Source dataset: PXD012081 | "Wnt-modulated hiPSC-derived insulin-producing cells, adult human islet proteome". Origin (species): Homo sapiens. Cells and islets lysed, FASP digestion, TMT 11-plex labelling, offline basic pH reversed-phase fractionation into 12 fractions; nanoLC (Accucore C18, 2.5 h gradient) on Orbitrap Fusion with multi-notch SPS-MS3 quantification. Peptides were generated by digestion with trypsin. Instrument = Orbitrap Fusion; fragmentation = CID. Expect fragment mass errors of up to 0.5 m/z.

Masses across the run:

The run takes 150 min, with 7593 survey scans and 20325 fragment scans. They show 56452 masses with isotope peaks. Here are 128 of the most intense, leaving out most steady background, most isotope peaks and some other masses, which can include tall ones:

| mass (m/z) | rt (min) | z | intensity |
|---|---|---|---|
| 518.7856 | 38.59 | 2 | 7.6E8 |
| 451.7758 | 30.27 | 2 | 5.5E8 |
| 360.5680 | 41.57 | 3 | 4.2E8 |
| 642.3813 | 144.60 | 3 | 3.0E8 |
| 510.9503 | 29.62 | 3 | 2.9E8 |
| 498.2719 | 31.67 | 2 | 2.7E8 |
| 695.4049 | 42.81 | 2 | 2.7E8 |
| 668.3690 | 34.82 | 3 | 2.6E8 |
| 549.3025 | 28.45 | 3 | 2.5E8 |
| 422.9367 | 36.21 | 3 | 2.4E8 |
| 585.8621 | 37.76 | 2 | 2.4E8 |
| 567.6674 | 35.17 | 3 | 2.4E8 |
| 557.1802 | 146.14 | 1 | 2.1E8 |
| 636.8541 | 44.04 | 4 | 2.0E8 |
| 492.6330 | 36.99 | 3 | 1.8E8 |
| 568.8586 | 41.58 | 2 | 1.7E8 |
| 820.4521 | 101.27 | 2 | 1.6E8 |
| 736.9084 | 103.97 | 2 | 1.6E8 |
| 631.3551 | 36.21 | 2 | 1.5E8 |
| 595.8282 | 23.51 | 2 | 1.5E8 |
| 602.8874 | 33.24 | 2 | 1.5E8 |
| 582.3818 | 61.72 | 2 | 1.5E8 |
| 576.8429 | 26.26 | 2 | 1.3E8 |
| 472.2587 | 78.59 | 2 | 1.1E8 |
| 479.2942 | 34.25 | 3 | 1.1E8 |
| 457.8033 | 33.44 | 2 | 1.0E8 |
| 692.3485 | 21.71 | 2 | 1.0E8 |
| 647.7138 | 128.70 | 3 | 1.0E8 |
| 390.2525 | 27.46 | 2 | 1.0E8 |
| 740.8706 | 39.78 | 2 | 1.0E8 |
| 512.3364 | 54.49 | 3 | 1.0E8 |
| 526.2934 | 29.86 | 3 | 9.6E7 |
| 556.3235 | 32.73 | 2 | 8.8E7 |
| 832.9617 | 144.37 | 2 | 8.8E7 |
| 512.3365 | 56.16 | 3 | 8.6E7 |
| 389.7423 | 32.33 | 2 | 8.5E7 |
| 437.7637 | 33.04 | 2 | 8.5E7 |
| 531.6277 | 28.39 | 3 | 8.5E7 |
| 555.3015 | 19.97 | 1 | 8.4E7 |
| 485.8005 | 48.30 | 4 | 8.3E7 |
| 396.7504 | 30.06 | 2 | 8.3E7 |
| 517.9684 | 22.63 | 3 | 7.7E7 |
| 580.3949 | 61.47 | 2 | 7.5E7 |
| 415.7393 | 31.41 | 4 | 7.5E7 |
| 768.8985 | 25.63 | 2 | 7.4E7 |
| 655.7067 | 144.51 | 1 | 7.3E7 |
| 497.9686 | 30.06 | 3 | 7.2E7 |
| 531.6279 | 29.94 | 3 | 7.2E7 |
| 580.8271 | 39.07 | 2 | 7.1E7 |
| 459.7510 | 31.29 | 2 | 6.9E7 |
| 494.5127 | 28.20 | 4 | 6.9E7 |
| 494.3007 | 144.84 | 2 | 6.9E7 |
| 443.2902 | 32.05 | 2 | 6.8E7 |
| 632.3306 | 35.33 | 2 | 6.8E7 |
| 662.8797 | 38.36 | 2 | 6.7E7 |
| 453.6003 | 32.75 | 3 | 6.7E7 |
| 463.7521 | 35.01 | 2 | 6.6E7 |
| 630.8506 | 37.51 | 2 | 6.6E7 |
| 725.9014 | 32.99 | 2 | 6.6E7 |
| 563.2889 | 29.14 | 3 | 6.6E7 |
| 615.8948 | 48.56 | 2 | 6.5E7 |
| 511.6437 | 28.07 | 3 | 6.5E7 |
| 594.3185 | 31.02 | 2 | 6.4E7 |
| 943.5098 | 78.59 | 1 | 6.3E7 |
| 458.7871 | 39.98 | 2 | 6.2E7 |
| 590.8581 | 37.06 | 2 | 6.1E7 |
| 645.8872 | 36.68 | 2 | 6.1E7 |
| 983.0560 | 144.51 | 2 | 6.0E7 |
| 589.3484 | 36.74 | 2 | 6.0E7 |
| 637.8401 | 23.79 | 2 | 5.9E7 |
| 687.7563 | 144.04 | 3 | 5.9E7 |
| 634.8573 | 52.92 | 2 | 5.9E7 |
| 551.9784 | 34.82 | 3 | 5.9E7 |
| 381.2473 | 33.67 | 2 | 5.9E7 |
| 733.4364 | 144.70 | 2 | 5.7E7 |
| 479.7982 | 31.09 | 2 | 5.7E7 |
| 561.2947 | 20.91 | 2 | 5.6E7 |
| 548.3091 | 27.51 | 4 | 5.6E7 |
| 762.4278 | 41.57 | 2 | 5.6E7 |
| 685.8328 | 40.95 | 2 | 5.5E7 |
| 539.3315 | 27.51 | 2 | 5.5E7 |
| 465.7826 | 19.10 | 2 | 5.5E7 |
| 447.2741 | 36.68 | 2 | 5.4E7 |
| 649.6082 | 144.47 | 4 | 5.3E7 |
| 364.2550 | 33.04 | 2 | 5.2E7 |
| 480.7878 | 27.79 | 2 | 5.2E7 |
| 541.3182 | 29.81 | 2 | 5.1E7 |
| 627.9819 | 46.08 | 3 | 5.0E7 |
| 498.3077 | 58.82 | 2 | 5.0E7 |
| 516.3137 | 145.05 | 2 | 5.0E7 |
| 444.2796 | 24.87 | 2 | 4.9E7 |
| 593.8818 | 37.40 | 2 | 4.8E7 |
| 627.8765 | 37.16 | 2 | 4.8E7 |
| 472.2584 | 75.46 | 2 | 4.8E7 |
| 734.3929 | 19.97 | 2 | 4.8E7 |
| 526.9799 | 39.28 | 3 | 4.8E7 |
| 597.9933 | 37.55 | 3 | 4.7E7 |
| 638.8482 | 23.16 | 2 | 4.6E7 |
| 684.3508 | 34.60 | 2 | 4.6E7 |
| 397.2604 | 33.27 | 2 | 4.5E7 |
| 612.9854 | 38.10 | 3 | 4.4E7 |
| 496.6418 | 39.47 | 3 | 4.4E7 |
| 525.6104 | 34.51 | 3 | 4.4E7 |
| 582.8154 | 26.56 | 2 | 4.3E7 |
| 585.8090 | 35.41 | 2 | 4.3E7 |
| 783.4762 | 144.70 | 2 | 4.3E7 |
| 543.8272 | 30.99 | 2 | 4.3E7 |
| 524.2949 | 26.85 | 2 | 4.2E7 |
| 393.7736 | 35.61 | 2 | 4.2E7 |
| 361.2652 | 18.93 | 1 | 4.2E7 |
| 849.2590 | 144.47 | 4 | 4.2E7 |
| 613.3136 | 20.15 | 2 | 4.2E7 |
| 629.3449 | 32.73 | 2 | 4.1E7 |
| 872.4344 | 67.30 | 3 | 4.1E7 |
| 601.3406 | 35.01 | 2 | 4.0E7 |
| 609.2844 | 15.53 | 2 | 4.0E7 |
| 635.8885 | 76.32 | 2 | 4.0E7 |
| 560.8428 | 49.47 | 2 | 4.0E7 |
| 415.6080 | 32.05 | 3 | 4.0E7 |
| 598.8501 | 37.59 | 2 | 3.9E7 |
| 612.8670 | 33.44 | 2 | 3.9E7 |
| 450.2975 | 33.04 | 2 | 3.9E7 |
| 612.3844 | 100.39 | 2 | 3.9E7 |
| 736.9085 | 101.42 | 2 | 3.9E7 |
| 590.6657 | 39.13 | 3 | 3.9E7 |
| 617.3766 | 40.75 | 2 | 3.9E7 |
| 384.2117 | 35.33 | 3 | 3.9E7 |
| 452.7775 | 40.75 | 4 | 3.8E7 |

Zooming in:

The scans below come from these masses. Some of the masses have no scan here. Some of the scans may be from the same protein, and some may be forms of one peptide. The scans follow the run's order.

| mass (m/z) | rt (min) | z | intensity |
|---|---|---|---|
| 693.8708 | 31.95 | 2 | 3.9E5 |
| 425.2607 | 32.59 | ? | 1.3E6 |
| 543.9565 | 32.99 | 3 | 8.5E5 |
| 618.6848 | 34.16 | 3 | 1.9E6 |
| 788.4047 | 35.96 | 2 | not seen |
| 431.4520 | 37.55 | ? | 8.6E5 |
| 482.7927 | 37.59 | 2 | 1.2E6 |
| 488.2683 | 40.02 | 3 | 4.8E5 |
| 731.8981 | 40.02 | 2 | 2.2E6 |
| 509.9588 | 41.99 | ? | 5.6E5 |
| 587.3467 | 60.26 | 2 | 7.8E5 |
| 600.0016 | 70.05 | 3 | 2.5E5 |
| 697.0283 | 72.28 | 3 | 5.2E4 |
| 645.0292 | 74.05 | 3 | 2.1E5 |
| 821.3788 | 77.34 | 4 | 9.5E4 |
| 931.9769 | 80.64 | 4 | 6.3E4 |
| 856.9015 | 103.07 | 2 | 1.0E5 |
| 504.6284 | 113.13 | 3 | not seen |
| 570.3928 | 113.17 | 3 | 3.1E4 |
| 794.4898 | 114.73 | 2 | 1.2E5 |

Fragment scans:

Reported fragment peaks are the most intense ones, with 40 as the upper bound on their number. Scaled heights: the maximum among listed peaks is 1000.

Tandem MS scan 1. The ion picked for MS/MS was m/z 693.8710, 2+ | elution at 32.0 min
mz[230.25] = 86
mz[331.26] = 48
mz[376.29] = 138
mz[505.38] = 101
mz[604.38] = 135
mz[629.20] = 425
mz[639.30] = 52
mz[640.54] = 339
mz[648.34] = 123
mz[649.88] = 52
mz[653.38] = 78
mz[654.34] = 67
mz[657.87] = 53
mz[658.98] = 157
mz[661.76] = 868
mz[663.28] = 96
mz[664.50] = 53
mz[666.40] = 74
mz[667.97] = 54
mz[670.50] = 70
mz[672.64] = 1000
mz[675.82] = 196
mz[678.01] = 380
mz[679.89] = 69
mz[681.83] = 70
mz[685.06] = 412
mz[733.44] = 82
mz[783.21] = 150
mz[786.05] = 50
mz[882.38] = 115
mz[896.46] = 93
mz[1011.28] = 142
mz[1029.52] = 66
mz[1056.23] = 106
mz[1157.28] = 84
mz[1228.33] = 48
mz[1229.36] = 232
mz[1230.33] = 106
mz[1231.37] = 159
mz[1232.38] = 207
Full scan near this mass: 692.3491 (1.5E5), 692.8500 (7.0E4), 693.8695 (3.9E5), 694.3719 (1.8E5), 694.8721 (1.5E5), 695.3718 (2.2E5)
Fragment matches: 376.29: y(1), 505.38: y(2), 604.38: y(3), 733.44: y(4), 896.46: y(5), 331.26: b(1), 783.21: b(4), 882.38: b(5), 685.06: p-H2O^2
Putative peptide: [TMT6plex]-TC[Carbamidomethyl]YEVEK[TMT6plex]
Confidence: almost certain, 99%
Protein: Isoform 2 of Nidogen-1 (NID1, P14543-2)

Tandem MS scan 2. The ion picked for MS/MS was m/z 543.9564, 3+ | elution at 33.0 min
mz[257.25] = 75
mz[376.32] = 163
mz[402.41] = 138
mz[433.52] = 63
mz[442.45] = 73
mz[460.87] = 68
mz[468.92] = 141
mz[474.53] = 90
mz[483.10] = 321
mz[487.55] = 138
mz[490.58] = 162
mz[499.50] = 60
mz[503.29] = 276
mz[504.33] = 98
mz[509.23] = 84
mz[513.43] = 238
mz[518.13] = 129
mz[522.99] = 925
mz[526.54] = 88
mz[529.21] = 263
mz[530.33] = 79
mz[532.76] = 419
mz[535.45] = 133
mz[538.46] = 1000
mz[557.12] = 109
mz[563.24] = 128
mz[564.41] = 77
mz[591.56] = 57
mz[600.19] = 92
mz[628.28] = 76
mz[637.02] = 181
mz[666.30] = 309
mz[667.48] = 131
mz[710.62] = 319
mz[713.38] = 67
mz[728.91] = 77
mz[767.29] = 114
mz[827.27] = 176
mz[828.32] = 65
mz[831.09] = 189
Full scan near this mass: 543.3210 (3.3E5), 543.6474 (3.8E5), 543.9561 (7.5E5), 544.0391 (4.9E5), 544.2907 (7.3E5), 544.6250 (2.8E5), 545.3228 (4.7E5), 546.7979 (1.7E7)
Fragment matches: 503.29: y(4), 666.30: y(5), 402.41: y(6)^2, 529.21: b(3), 713.38: b(5), 827.27: b(6), 483.10: b(7)^2, 504.33: y(4) isotope, 530.33: b(3) isotope, 667.48: y(5) isotope, 828.32: b(6) isotope
Putative peptide: [TMT6plex]-DIAPSNHYSLQR
Confidence: highly likely, 90%
Protein: 2-hydroxyacylsphingosine 1-beta-galactosyltransferase (UGT8, Q16880)

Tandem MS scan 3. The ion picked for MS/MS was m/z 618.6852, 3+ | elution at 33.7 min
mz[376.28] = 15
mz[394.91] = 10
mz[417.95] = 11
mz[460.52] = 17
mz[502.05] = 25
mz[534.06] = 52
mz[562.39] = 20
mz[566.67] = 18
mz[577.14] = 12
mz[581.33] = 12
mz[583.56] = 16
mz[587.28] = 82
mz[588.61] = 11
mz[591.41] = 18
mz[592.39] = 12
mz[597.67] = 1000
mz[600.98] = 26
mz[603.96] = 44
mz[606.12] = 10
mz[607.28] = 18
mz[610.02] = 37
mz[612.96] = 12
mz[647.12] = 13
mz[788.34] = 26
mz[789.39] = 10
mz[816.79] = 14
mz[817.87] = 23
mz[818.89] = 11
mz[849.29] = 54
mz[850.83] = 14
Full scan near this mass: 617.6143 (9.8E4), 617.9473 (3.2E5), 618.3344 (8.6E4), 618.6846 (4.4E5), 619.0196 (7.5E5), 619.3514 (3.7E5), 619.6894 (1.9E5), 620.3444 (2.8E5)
Fragment matches: 562.39: y(3), 788.34: y(5), 587.28: b(1), 534.06: b(5)^2, 789.39: y(5) isotope
Putative peptide: [TMT6plex]-K[TMT6plex]QFGM[Oxidation]PEGEK[TMT6plex]
Confidence: highly likely, 90%
Protein: TBC1 domain family member 9B (TBC1D9B, Q66K14)

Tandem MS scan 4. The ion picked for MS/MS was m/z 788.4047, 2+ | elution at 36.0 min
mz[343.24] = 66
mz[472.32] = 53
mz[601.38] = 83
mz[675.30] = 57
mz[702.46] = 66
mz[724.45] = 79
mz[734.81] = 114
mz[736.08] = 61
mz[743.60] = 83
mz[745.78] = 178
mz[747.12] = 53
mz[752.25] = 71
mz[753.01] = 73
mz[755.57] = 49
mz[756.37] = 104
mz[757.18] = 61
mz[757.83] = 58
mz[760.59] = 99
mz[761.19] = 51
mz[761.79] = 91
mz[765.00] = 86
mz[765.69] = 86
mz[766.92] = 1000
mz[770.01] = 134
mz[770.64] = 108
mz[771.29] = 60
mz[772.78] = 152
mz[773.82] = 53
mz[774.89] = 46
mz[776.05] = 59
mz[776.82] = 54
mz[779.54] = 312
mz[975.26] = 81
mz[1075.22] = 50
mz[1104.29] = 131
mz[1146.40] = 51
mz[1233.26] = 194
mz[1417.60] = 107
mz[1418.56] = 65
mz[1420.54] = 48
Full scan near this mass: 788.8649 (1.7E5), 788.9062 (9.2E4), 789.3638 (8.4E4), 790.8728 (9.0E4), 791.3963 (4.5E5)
Fragment matches: 743.60: y(7), 975.26: y(9), 1104.29: y(10), 472.32: b(2), 601.38: b(3), 702.46: b(4), 1146.40: b(8), 1233.26: y(11) or b(9), 779.54: p-H2O^2
Putative peptide: [TMT6plex]-IEETMNQASPAR
Confidence: almost certain, 99%
Protein: Calcium-dependent secretion activator 2 (CADPS2, Q86UW7)

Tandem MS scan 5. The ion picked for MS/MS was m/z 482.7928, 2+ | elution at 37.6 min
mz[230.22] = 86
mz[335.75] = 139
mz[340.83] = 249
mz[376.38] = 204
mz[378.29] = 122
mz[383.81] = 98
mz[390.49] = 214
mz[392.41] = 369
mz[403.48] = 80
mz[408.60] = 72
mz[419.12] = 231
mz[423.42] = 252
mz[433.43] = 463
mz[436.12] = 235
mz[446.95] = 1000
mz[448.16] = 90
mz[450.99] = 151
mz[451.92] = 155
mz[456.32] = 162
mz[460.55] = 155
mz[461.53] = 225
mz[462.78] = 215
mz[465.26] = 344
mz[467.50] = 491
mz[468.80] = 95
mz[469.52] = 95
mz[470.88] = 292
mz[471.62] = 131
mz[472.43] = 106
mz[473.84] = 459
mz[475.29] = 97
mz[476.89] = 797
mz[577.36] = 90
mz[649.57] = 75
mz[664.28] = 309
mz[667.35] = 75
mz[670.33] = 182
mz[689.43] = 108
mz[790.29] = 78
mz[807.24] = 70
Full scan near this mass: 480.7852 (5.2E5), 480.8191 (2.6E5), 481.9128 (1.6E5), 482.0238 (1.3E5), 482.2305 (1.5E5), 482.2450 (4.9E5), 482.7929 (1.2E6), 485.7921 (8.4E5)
Fragment matches: 423.42: y(3), 471.62: b(3), 689.43: b(5), 473.84: p-H2O^2
Putative peptide: [TMT6plex]-IGAAFTR
Confidence: highly likely, 90%
Protein: DNA topoisomerase 3-alpha (TOP3A, Q13472)

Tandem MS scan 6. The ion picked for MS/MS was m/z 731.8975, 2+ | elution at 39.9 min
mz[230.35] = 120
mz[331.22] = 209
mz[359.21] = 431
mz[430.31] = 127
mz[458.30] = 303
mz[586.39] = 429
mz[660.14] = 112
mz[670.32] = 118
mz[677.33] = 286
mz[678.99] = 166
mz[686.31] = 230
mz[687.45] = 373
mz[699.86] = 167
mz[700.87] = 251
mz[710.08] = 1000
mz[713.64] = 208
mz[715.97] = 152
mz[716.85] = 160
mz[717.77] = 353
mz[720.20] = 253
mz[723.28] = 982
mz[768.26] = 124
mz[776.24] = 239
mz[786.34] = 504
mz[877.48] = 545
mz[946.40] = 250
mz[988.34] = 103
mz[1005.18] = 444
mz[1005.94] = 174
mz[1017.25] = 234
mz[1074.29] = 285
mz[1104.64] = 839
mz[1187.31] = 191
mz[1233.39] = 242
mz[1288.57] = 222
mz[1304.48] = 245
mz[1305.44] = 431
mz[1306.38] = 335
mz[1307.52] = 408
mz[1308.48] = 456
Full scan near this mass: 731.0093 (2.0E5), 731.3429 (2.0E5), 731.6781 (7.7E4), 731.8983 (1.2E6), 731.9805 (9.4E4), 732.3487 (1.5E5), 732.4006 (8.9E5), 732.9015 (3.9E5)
Fragment matches: 677.33: y(6), 776.24: y(7), 877.48: y(8), 1005.18: y(9), 1104.64: y(10), 359.21: b(1), 458.30: b(2), 586.39: b(3), 687.45: b(4), 786.34: b(5), 946.40: b(6), 1074.29: b(8), 1288.57: b(10), 988.34: y(9)-NH3, 670.32: b(4)-NH3, 768.26: b(5)-H2O, 331.22: a(1), 430.31: a(2), 723.28: p-H2O^2
Putative peptide: [TMT6plex]-EVQTVC[Carbamidomethyl]AGLTR
Confidence: almost certain, 99%
Protein: Lysine-specific demethylase 9 (RSBN1, Q5VWQ0)

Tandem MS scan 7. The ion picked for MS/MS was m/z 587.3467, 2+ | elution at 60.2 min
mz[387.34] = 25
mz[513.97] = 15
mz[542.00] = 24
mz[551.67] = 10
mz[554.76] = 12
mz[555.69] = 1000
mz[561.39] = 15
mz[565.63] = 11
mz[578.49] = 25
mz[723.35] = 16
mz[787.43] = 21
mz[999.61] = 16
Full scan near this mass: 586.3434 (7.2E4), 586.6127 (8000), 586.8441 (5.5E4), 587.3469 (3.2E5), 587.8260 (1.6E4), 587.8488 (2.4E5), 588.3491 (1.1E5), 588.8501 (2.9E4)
Fragment matches: 387.34: y(3), 561.39: b(3), 787.43: b(5), 999.61: b(7), 578.49: p-H2O^2
Putative peptide: [TMT6plex]-M[Oxidation]ALPELVR
Confidence: highly likely, 90%
Protein: Ubiquitin carboxyl-terminal hydrolase 5 (USP5, P45974)

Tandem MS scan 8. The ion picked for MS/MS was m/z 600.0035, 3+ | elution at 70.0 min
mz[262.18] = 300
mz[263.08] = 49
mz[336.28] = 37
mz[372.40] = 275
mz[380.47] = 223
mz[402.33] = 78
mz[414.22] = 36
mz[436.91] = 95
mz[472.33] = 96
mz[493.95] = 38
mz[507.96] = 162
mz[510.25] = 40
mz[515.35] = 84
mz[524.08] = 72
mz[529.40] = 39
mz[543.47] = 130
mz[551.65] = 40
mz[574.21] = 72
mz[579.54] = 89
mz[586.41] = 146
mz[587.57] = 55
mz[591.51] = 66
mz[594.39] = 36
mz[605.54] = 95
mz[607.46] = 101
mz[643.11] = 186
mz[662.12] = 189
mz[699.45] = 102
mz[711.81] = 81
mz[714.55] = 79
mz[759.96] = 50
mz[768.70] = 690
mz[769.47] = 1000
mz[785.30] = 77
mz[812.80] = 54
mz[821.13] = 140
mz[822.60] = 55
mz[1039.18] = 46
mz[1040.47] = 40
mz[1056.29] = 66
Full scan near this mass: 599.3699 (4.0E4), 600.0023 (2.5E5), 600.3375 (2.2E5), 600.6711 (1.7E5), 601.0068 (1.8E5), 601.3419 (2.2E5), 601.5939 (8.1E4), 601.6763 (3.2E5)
Fragment matches: 529.40: y(5), 336.28: y(7)^2, 493.95: y(10)^2, 543.47: b(5), 699.45: b(6), 507.96: b(9)^2, 768.70: y(15)-H2O^2, 515.35: a(5), 472.33: y(4) or b(8)^2, 711.81: b(14)-H2O^2 or b(14)-NH3^2, 594.39: p-H2O^3
Putative peptide: [Acetyl]-MAAARRLMALAAGISPR
Confidence: less likely, 35%
Protein: Isoform 2 of ATP-dependent RNA helicase DHX30 (DHX30, Q7L2E3-2), if the peptide is right

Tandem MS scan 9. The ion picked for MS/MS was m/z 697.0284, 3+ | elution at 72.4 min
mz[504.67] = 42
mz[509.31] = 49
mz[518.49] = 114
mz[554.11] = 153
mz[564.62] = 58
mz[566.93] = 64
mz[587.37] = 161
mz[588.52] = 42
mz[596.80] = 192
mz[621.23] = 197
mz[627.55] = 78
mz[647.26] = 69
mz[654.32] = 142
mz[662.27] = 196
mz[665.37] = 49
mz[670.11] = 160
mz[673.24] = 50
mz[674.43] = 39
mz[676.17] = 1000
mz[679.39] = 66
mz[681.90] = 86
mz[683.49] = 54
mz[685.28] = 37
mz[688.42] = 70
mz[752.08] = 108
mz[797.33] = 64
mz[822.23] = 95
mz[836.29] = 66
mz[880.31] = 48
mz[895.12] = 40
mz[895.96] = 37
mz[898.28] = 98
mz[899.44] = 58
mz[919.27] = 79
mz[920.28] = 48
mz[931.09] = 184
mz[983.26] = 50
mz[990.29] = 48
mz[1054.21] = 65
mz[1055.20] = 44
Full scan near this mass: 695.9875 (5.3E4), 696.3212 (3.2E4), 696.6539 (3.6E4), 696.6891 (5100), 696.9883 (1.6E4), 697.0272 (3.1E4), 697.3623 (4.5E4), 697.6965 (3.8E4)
Fragment matches: 673.24: y(6), 836.29: y(7), 983.26: y(8), 596.80: y(10)^2, 752.08: y(13)^2, 797.33: b(5), 898.28: b(6), 554.11: b(8)^2, 822.23: b(12)^2, 880.31: b(6)-H2O, 518.49: b(7)^2 or y(9)-H2O^2, 587.37: y(10)-H2O^2 or b(3), 899.44: b(6) isotope
Putative peptide: [TMT6plex]-NNEPLTHAM[Oxidation]YNLASLR
Confidence: almost certain, 99%
Protein: Isoform 2 of ATP-dependent RNA helicase DHX30 (DHX30, Q7L2E3-2) (or a close relative)

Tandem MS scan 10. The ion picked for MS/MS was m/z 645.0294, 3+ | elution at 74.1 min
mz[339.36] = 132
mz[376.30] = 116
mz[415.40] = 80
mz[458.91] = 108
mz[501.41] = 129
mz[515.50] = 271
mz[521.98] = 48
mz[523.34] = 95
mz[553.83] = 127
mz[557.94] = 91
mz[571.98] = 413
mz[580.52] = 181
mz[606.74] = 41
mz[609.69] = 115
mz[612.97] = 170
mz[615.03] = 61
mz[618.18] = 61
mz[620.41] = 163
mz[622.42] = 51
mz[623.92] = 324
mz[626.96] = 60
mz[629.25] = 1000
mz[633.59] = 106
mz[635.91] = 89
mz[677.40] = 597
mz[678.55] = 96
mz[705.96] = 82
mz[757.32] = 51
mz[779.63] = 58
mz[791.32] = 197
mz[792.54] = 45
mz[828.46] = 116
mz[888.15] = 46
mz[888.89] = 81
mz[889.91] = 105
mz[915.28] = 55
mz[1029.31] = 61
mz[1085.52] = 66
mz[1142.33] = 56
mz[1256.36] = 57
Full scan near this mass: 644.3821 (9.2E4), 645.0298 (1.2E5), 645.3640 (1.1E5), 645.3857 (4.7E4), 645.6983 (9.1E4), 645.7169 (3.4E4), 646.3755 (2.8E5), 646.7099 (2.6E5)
Fragment matches: 376.30: y(1), 523.34: y(2), 580.52: y(3), 677.40: y(4), 339.36: y(4)^2, 791.32: y(5), 415.40: b(5)^2, 458.91: b(6)^2, 515.50: b(7)^2, 571.98: b(8)^2, 629.25: b(9)^2, 705.96: b(11)^2, 779.63: b(12)^2, 678.55: y(4) isotope
Putative peptide: [TMT6plex]-RC[Carbamidomethyl]PGESLINPGFK[TMT6plex]
Confidence: almost certain, 99%
Protein: Protein PAXX (PAXX, Q9BUH6)

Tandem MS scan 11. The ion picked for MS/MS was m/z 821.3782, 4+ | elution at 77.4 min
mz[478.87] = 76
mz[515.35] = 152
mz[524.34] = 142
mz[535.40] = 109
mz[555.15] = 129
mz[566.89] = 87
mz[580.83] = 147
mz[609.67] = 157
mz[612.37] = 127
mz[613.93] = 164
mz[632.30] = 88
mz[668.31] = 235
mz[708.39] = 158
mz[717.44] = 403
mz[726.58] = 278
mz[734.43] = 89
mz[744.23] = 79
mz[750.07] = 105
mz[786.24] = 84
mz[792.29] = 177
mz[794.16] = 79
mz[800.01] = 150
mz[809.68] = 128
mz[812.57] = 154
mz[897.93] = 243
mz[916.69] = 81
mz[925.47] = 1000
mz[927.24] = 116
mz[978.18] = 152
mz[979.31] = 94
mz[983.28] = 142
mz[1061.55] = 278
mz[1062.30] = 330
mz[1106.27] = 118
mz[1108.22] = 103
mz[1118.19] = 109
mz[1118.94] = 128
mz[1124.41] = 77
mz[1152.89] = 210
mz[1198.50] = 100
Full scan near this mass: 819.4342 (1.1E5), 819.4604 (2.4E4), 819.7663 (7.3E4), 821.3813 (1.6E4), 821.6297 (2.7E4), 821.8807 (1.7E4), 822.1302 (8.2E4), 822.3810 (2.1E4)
Fragment matches: 632.30: y(6), 792.29: y(7), 978.18: y(8), 1106.27: y(10), 925.47: y(16)^2, 1062.30: y(19)^2, 1118.19: y(20)^2, 1198.50: y(21)^2, 555.15: b(3), 524.34: b(8)^2, 580.83: b(9)^2, 717.44: b(12)^2, 1124.41: b(19)^2, 750.07: b(19)^3, 1152.89: b(20)^2, 708.39: y(19)^3 or b(12)-H2O^2, 983.28: y(17)^2 or y(27)-H2O^3, 979.31: y(8) isotope
Putative peptide: [TMT6plex]-STHTGSSC[Carbamidomethyl]IGTDPNRNFDAGWC[Carbamidomethyl]EIGASR
Confidence: almost certain, 99%
Protein: Carboxypeptidase B (CPB1, P15086)

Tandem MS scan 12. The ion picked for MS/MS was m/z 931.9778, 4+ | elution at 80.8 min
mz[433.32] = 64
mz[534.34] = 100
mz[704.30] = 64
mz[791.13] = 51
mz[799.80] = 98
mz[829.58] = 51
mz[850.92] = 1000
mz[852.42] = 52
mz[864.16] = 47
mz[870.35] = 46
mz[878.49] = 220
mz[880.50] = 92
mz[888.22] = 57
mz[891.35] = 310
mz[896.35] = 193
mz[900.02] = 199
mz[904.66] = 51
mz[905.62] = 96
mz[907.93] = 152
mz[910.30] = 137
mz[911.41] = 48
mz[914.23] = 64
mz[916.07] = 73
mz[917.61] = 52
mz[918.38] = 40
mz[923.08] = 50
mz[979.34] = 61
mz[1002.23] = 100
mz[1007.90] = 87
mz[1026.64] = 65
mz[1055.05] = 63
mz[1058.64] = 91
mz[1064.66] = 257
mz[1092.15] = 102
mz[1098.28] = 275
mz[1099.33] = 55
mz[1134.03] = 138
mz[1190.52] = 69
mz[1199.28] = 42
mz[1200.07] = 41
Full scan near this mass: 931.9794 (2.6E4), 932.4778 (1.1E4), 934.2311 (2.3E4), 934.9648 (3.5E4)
Fragment matches: 433.32: y(2), 534.34: y(3), 704.30: y(5), 979.34: y(7), 829.58: y(13)^2, 1007.90: b(22)^3, 1064.66: b(24)^3, 1098.28: b(25)^3, 1134.03: b(16)-H2O^2 or b(16)-NH3^2
Putative peptide: [TMT6plex]-LK[TMT6plex]QYHPVVEATQNTESNSNM[Oxidation]DC[Carbamidomethyl]GLTGK[TMT6plex]
Confidence: highly likely, 90%
Protein: Lysine-specific demethylase 9 (RSBN1, Q5VWQ0)

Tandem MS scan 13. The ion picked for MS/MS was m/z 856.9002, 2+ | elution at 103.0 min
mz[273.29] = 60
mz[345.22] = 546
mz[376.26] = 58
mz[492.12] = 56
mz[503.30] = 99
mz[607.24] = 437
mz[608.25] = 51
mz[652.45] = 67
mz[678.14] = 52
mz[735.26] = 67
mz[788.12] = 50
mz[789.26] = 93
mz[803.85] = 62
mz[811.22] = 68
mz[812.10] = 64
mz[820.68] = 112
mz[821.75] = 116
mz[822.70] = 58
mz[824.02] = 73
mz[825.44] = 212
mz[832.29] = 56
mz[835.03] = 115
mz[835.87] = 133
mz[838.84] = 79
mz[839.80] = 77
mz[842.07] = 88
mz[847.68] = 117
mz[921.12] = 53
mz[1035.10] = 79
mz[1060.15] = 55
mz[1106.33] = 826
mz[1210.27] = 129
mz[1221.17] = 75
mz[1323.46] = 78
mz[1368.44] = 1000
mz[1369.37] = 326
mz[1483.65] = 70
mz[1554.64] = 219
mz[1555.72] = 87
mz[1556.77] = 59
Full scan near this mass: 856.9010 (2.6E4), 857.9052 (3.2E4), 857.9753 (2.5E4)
Fragment matches: 503.30: y(5), 1106.33: y(10), 1368.44: y(12), 345.22: b(1), 492.12: b(2), 607.24: b(3), 678.14: b(4), 735.26: b(5), 921.12: b(6), 1210.27: b(8), 1323.46: b(9), 847.68: p-H2O^2, 608.25: b(3) isotope, 1369.37: y(12) isotope
Putative peptide: [TMT6plex]-N[Deamidated]FDAGWC[Carbamidomethyl]EIGASR
Confidence: almost certain, 99%
Protein: Carboxypeptidase B (CPB1, P15086)

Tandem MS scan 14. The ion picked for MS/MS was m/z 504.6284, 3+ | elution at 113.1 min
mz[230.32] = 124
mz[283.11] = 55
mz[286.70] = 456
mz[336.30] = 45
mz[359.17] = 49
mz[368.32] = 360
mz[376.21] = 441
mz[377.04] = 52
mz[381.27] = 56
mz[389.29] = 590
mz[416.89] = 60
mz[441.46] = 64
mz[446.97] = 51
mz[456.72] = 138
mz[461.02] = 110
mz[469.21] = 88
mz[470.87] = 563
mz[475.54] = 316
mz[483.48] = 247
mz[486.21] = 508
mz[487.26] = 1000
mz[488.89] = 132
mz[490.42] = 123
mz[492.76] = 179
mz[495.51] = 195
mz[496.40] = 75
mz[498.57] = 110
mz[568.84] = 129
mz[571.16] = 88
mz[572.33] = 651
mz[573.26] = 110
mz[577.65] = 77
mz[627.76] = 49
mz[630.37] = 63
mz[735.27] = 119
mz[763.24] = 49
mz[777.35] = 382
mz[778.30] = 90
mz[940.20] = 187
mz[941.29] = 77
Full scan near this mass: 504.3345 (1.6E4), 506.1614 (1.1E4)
Fragment matches: 376.21: y(1), 475.54: y(2), 572.33: y(3), 286.70: y(3)^2, 735.27: y(4), 368.32: y(4)^2, 483.48: b(3), 630.37: b(4), 777.35: b(5), 389.29: b(5)^2, 940.20: b(6), 470.87: b(6)^2, 568.84: b(8)^2, 498.57: p-H2O^3, 377.04: y(1) isotope, 573.26: y(3) isotope, 778.30: b(5) isotope, 941.29: b(6) isotope
Putative peptide: [TMT6plex]-VPGFM[Oxidation]YPVK[TMT6plex]
Confidence: almost certain, 99%
Protein: Isoform 2 of ATP-dependent RNA helicase DHX30 (DHX30, Q7L2E3-2) (or a close relative)

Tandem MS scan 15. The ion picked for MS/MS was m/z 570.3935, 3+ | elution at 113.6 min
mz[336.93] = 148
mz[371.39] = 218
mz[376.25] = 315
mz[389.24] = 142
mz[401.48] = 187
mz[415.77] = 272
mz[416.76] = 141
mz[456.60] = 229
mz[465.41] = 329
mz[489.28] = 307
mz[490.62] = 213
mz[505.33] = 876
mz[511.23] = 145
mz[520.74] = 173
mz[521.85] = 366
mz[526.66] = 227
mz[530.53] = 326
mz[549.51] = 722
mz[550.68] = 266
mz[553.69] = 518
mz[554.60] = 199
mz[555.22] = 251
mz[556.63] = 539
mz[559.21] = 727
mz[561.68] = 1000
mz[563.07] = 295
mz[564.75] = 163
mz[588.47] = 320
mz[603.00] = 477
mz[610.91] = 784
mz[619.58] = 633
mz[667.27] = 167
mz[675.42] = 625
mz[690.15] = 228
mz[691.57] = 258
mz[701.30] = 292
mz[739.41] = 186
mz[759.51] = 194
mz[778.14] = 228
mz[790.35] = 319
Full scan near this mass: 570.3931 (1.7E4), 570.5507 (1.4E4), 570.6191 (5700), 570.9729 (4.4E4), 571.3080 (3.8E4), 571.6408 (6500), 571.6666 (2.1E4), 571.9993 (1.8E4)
Fragment matches: 376.25: y(1), 489.28: y(2), 588.47: y(3), 701.30: y(4), 610.91: b(7)^2, 667.27: b(8)^2, 505.33: y(7)^2 or b(5)^2, 561.68: b(6)^2 or y(8)^2
Putative peptide: [TMT6plex]-K[TMT6plex]LPPNIVLK[TMT6plex]
Confidence: highly likely, 95%
Protein: Specifically androgen-regulated gene protein (SARG, Q9BW04)

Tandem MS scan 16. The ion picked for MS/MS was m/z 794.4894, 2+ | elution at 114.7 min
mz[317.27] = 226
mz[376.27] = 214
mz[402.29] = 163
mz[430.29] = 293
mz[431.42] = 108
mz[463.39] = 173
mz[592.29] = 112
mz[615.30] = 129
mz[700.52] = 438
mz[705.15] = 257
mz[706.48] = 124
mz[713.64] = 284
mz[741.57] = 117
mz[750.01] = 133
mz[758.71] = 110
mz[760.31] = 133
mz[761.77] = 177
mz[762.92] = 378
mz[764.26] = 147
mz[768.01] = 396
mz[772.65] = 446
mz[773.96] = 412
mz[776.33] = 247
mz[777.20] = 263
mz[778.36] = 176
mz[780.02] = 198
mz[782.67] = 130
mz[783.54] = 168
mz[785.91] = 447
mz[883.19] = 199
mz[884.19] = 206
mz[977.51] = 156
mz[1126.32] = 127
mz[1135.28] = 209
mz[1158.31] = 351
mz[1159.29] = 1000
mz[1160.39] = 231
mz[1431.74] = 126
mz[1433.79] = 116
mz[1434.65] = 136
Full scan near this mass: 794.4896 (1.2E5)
Fragment matches: 376.27: y(1), 463.39: y(2), 592.29: y(3), 705.15: y(4), 776.33: y(5), 1158.31: y(9), 317.27: b(1), 430.29: b(2), 402.29: a(2), 785.91: p-H2O^2, 431.42: b(2) isotope
Putative peptide: [TMT6plex]-SIPATLALESK[TMT6plex]
Confidence: almost certain, 99%
Protein: Syntaxin-binding protein 4 (STXBP4, Q6ZWJ1)

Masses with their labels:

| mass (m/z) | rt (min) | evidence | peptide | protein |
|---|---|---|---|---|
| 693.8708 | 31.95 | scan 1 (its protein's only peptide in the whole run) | [TMT6plex]-TC[Carbamidomethyl]YEVEK[TMT6plex] | NID1 (rests on one peptide) |
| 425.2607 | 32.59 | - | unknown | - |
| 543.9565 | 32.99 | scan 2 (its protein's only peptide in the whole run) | [TMT6plex]-DIAPSNHYSLQR | UGT8 (rests on one peptide) |
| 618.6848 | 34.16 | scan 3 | [TMT6plex]-K[TMT6plex]QFGM[Oxidation]PEGEK[TMT6plex] | TBC1D9B |
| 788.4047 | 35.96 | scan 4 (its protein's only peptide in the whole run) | [TMT6plex]-IEETMNQASPAR | CADPS2 (rests on one peptide) |
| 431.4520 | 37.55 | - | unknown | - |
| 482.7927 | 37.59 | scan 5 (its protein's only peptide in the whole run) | [TMT6plex]-IGAAFTR | TOP3A (rests on one peptide) |
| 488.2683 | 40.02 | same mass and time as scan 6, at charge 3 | [TMT6plex]-EVQTVC[Carbamidomethyl]AGLTR | RSBN1 |
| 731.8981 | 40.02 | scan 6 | [TMT6plex]-EVQTVC[Carbamidomethyl]AGLTR | RSBN1 |
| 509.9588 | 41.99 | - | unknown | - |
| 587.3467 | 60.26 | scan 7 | [TMT6plex]-M[Oxidation]ALPELVR | USP5 |
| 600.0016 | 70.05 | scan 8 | [Acetyl]-MAAARRLMALAAGISPR (only a guess) | DHX30, if the peptide is right |
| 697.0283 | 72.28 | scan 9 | [TMT6plex]-NNEPLTHAM[Oxidation]YNLASLR | DHX30 (or a close relative) |
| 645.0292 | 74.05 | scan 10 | [TMT6plex]-RC[Carbamidomethyl]PGESLINPGFK[TMT6plex] | PAXX |
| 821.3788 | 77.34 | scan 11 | [TMT6plex]-STHTGSSC[Carbamidomethyl]IGTDPNRNFDAGWC[Carbamidomethyl]EIGASR | CPB1 |
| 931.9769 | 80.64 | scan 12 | [TMT6plex]-LK[TMT6plex]QYHPVVEATQNTESNSNM[Oxidation]DC[Carbamidomethyl]GLTGK[TMT6plex] | RSBN1 |
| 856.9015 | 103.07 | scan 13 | [TMT6plex]-N[Deamidated]FDAGWC[Carbamidomethyl]EIGASR | CPB1 |
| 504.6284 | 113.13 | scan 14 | [TMT6plex]-VPGFM[Oxidation]YPVK[TMT6plex] | DHX30 (or a close relative) |
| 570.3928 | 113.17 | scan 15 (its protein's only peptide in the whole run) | [TMT6plex]-K[TMT6plex]LPPNIVLK[TMT6plex] | SARG (rests on one peptide) |
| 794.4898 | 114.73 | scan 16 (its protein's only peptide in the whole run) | [TMT6plex]-SIPATLALESK[TMT6plex] | STXBP4 (rests on one peptide) |

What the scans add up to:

- Scans 6 and 12: 2 peptides of Lysine-specific demethylase 9 (RSBN1, Q5VWQ0). These scans cover residues 277-287 and 701-727 of its 802 residues.
- Scans 9 and 14: 2 peptides of Isoform 2 of ATP-dependent RNA helicase DHX30 (DHX30, Q7L2E3-2). These scans cover residues 349-364 and 639-647 of its 1222 residues. Each could also come from a close relative. Scan 8 may belong here too.
- Scans 11 and 13: 2 peptides of Carboxypeptidase B (CPB1, P15086). These scans cover residues 238-265 of its 417 residues.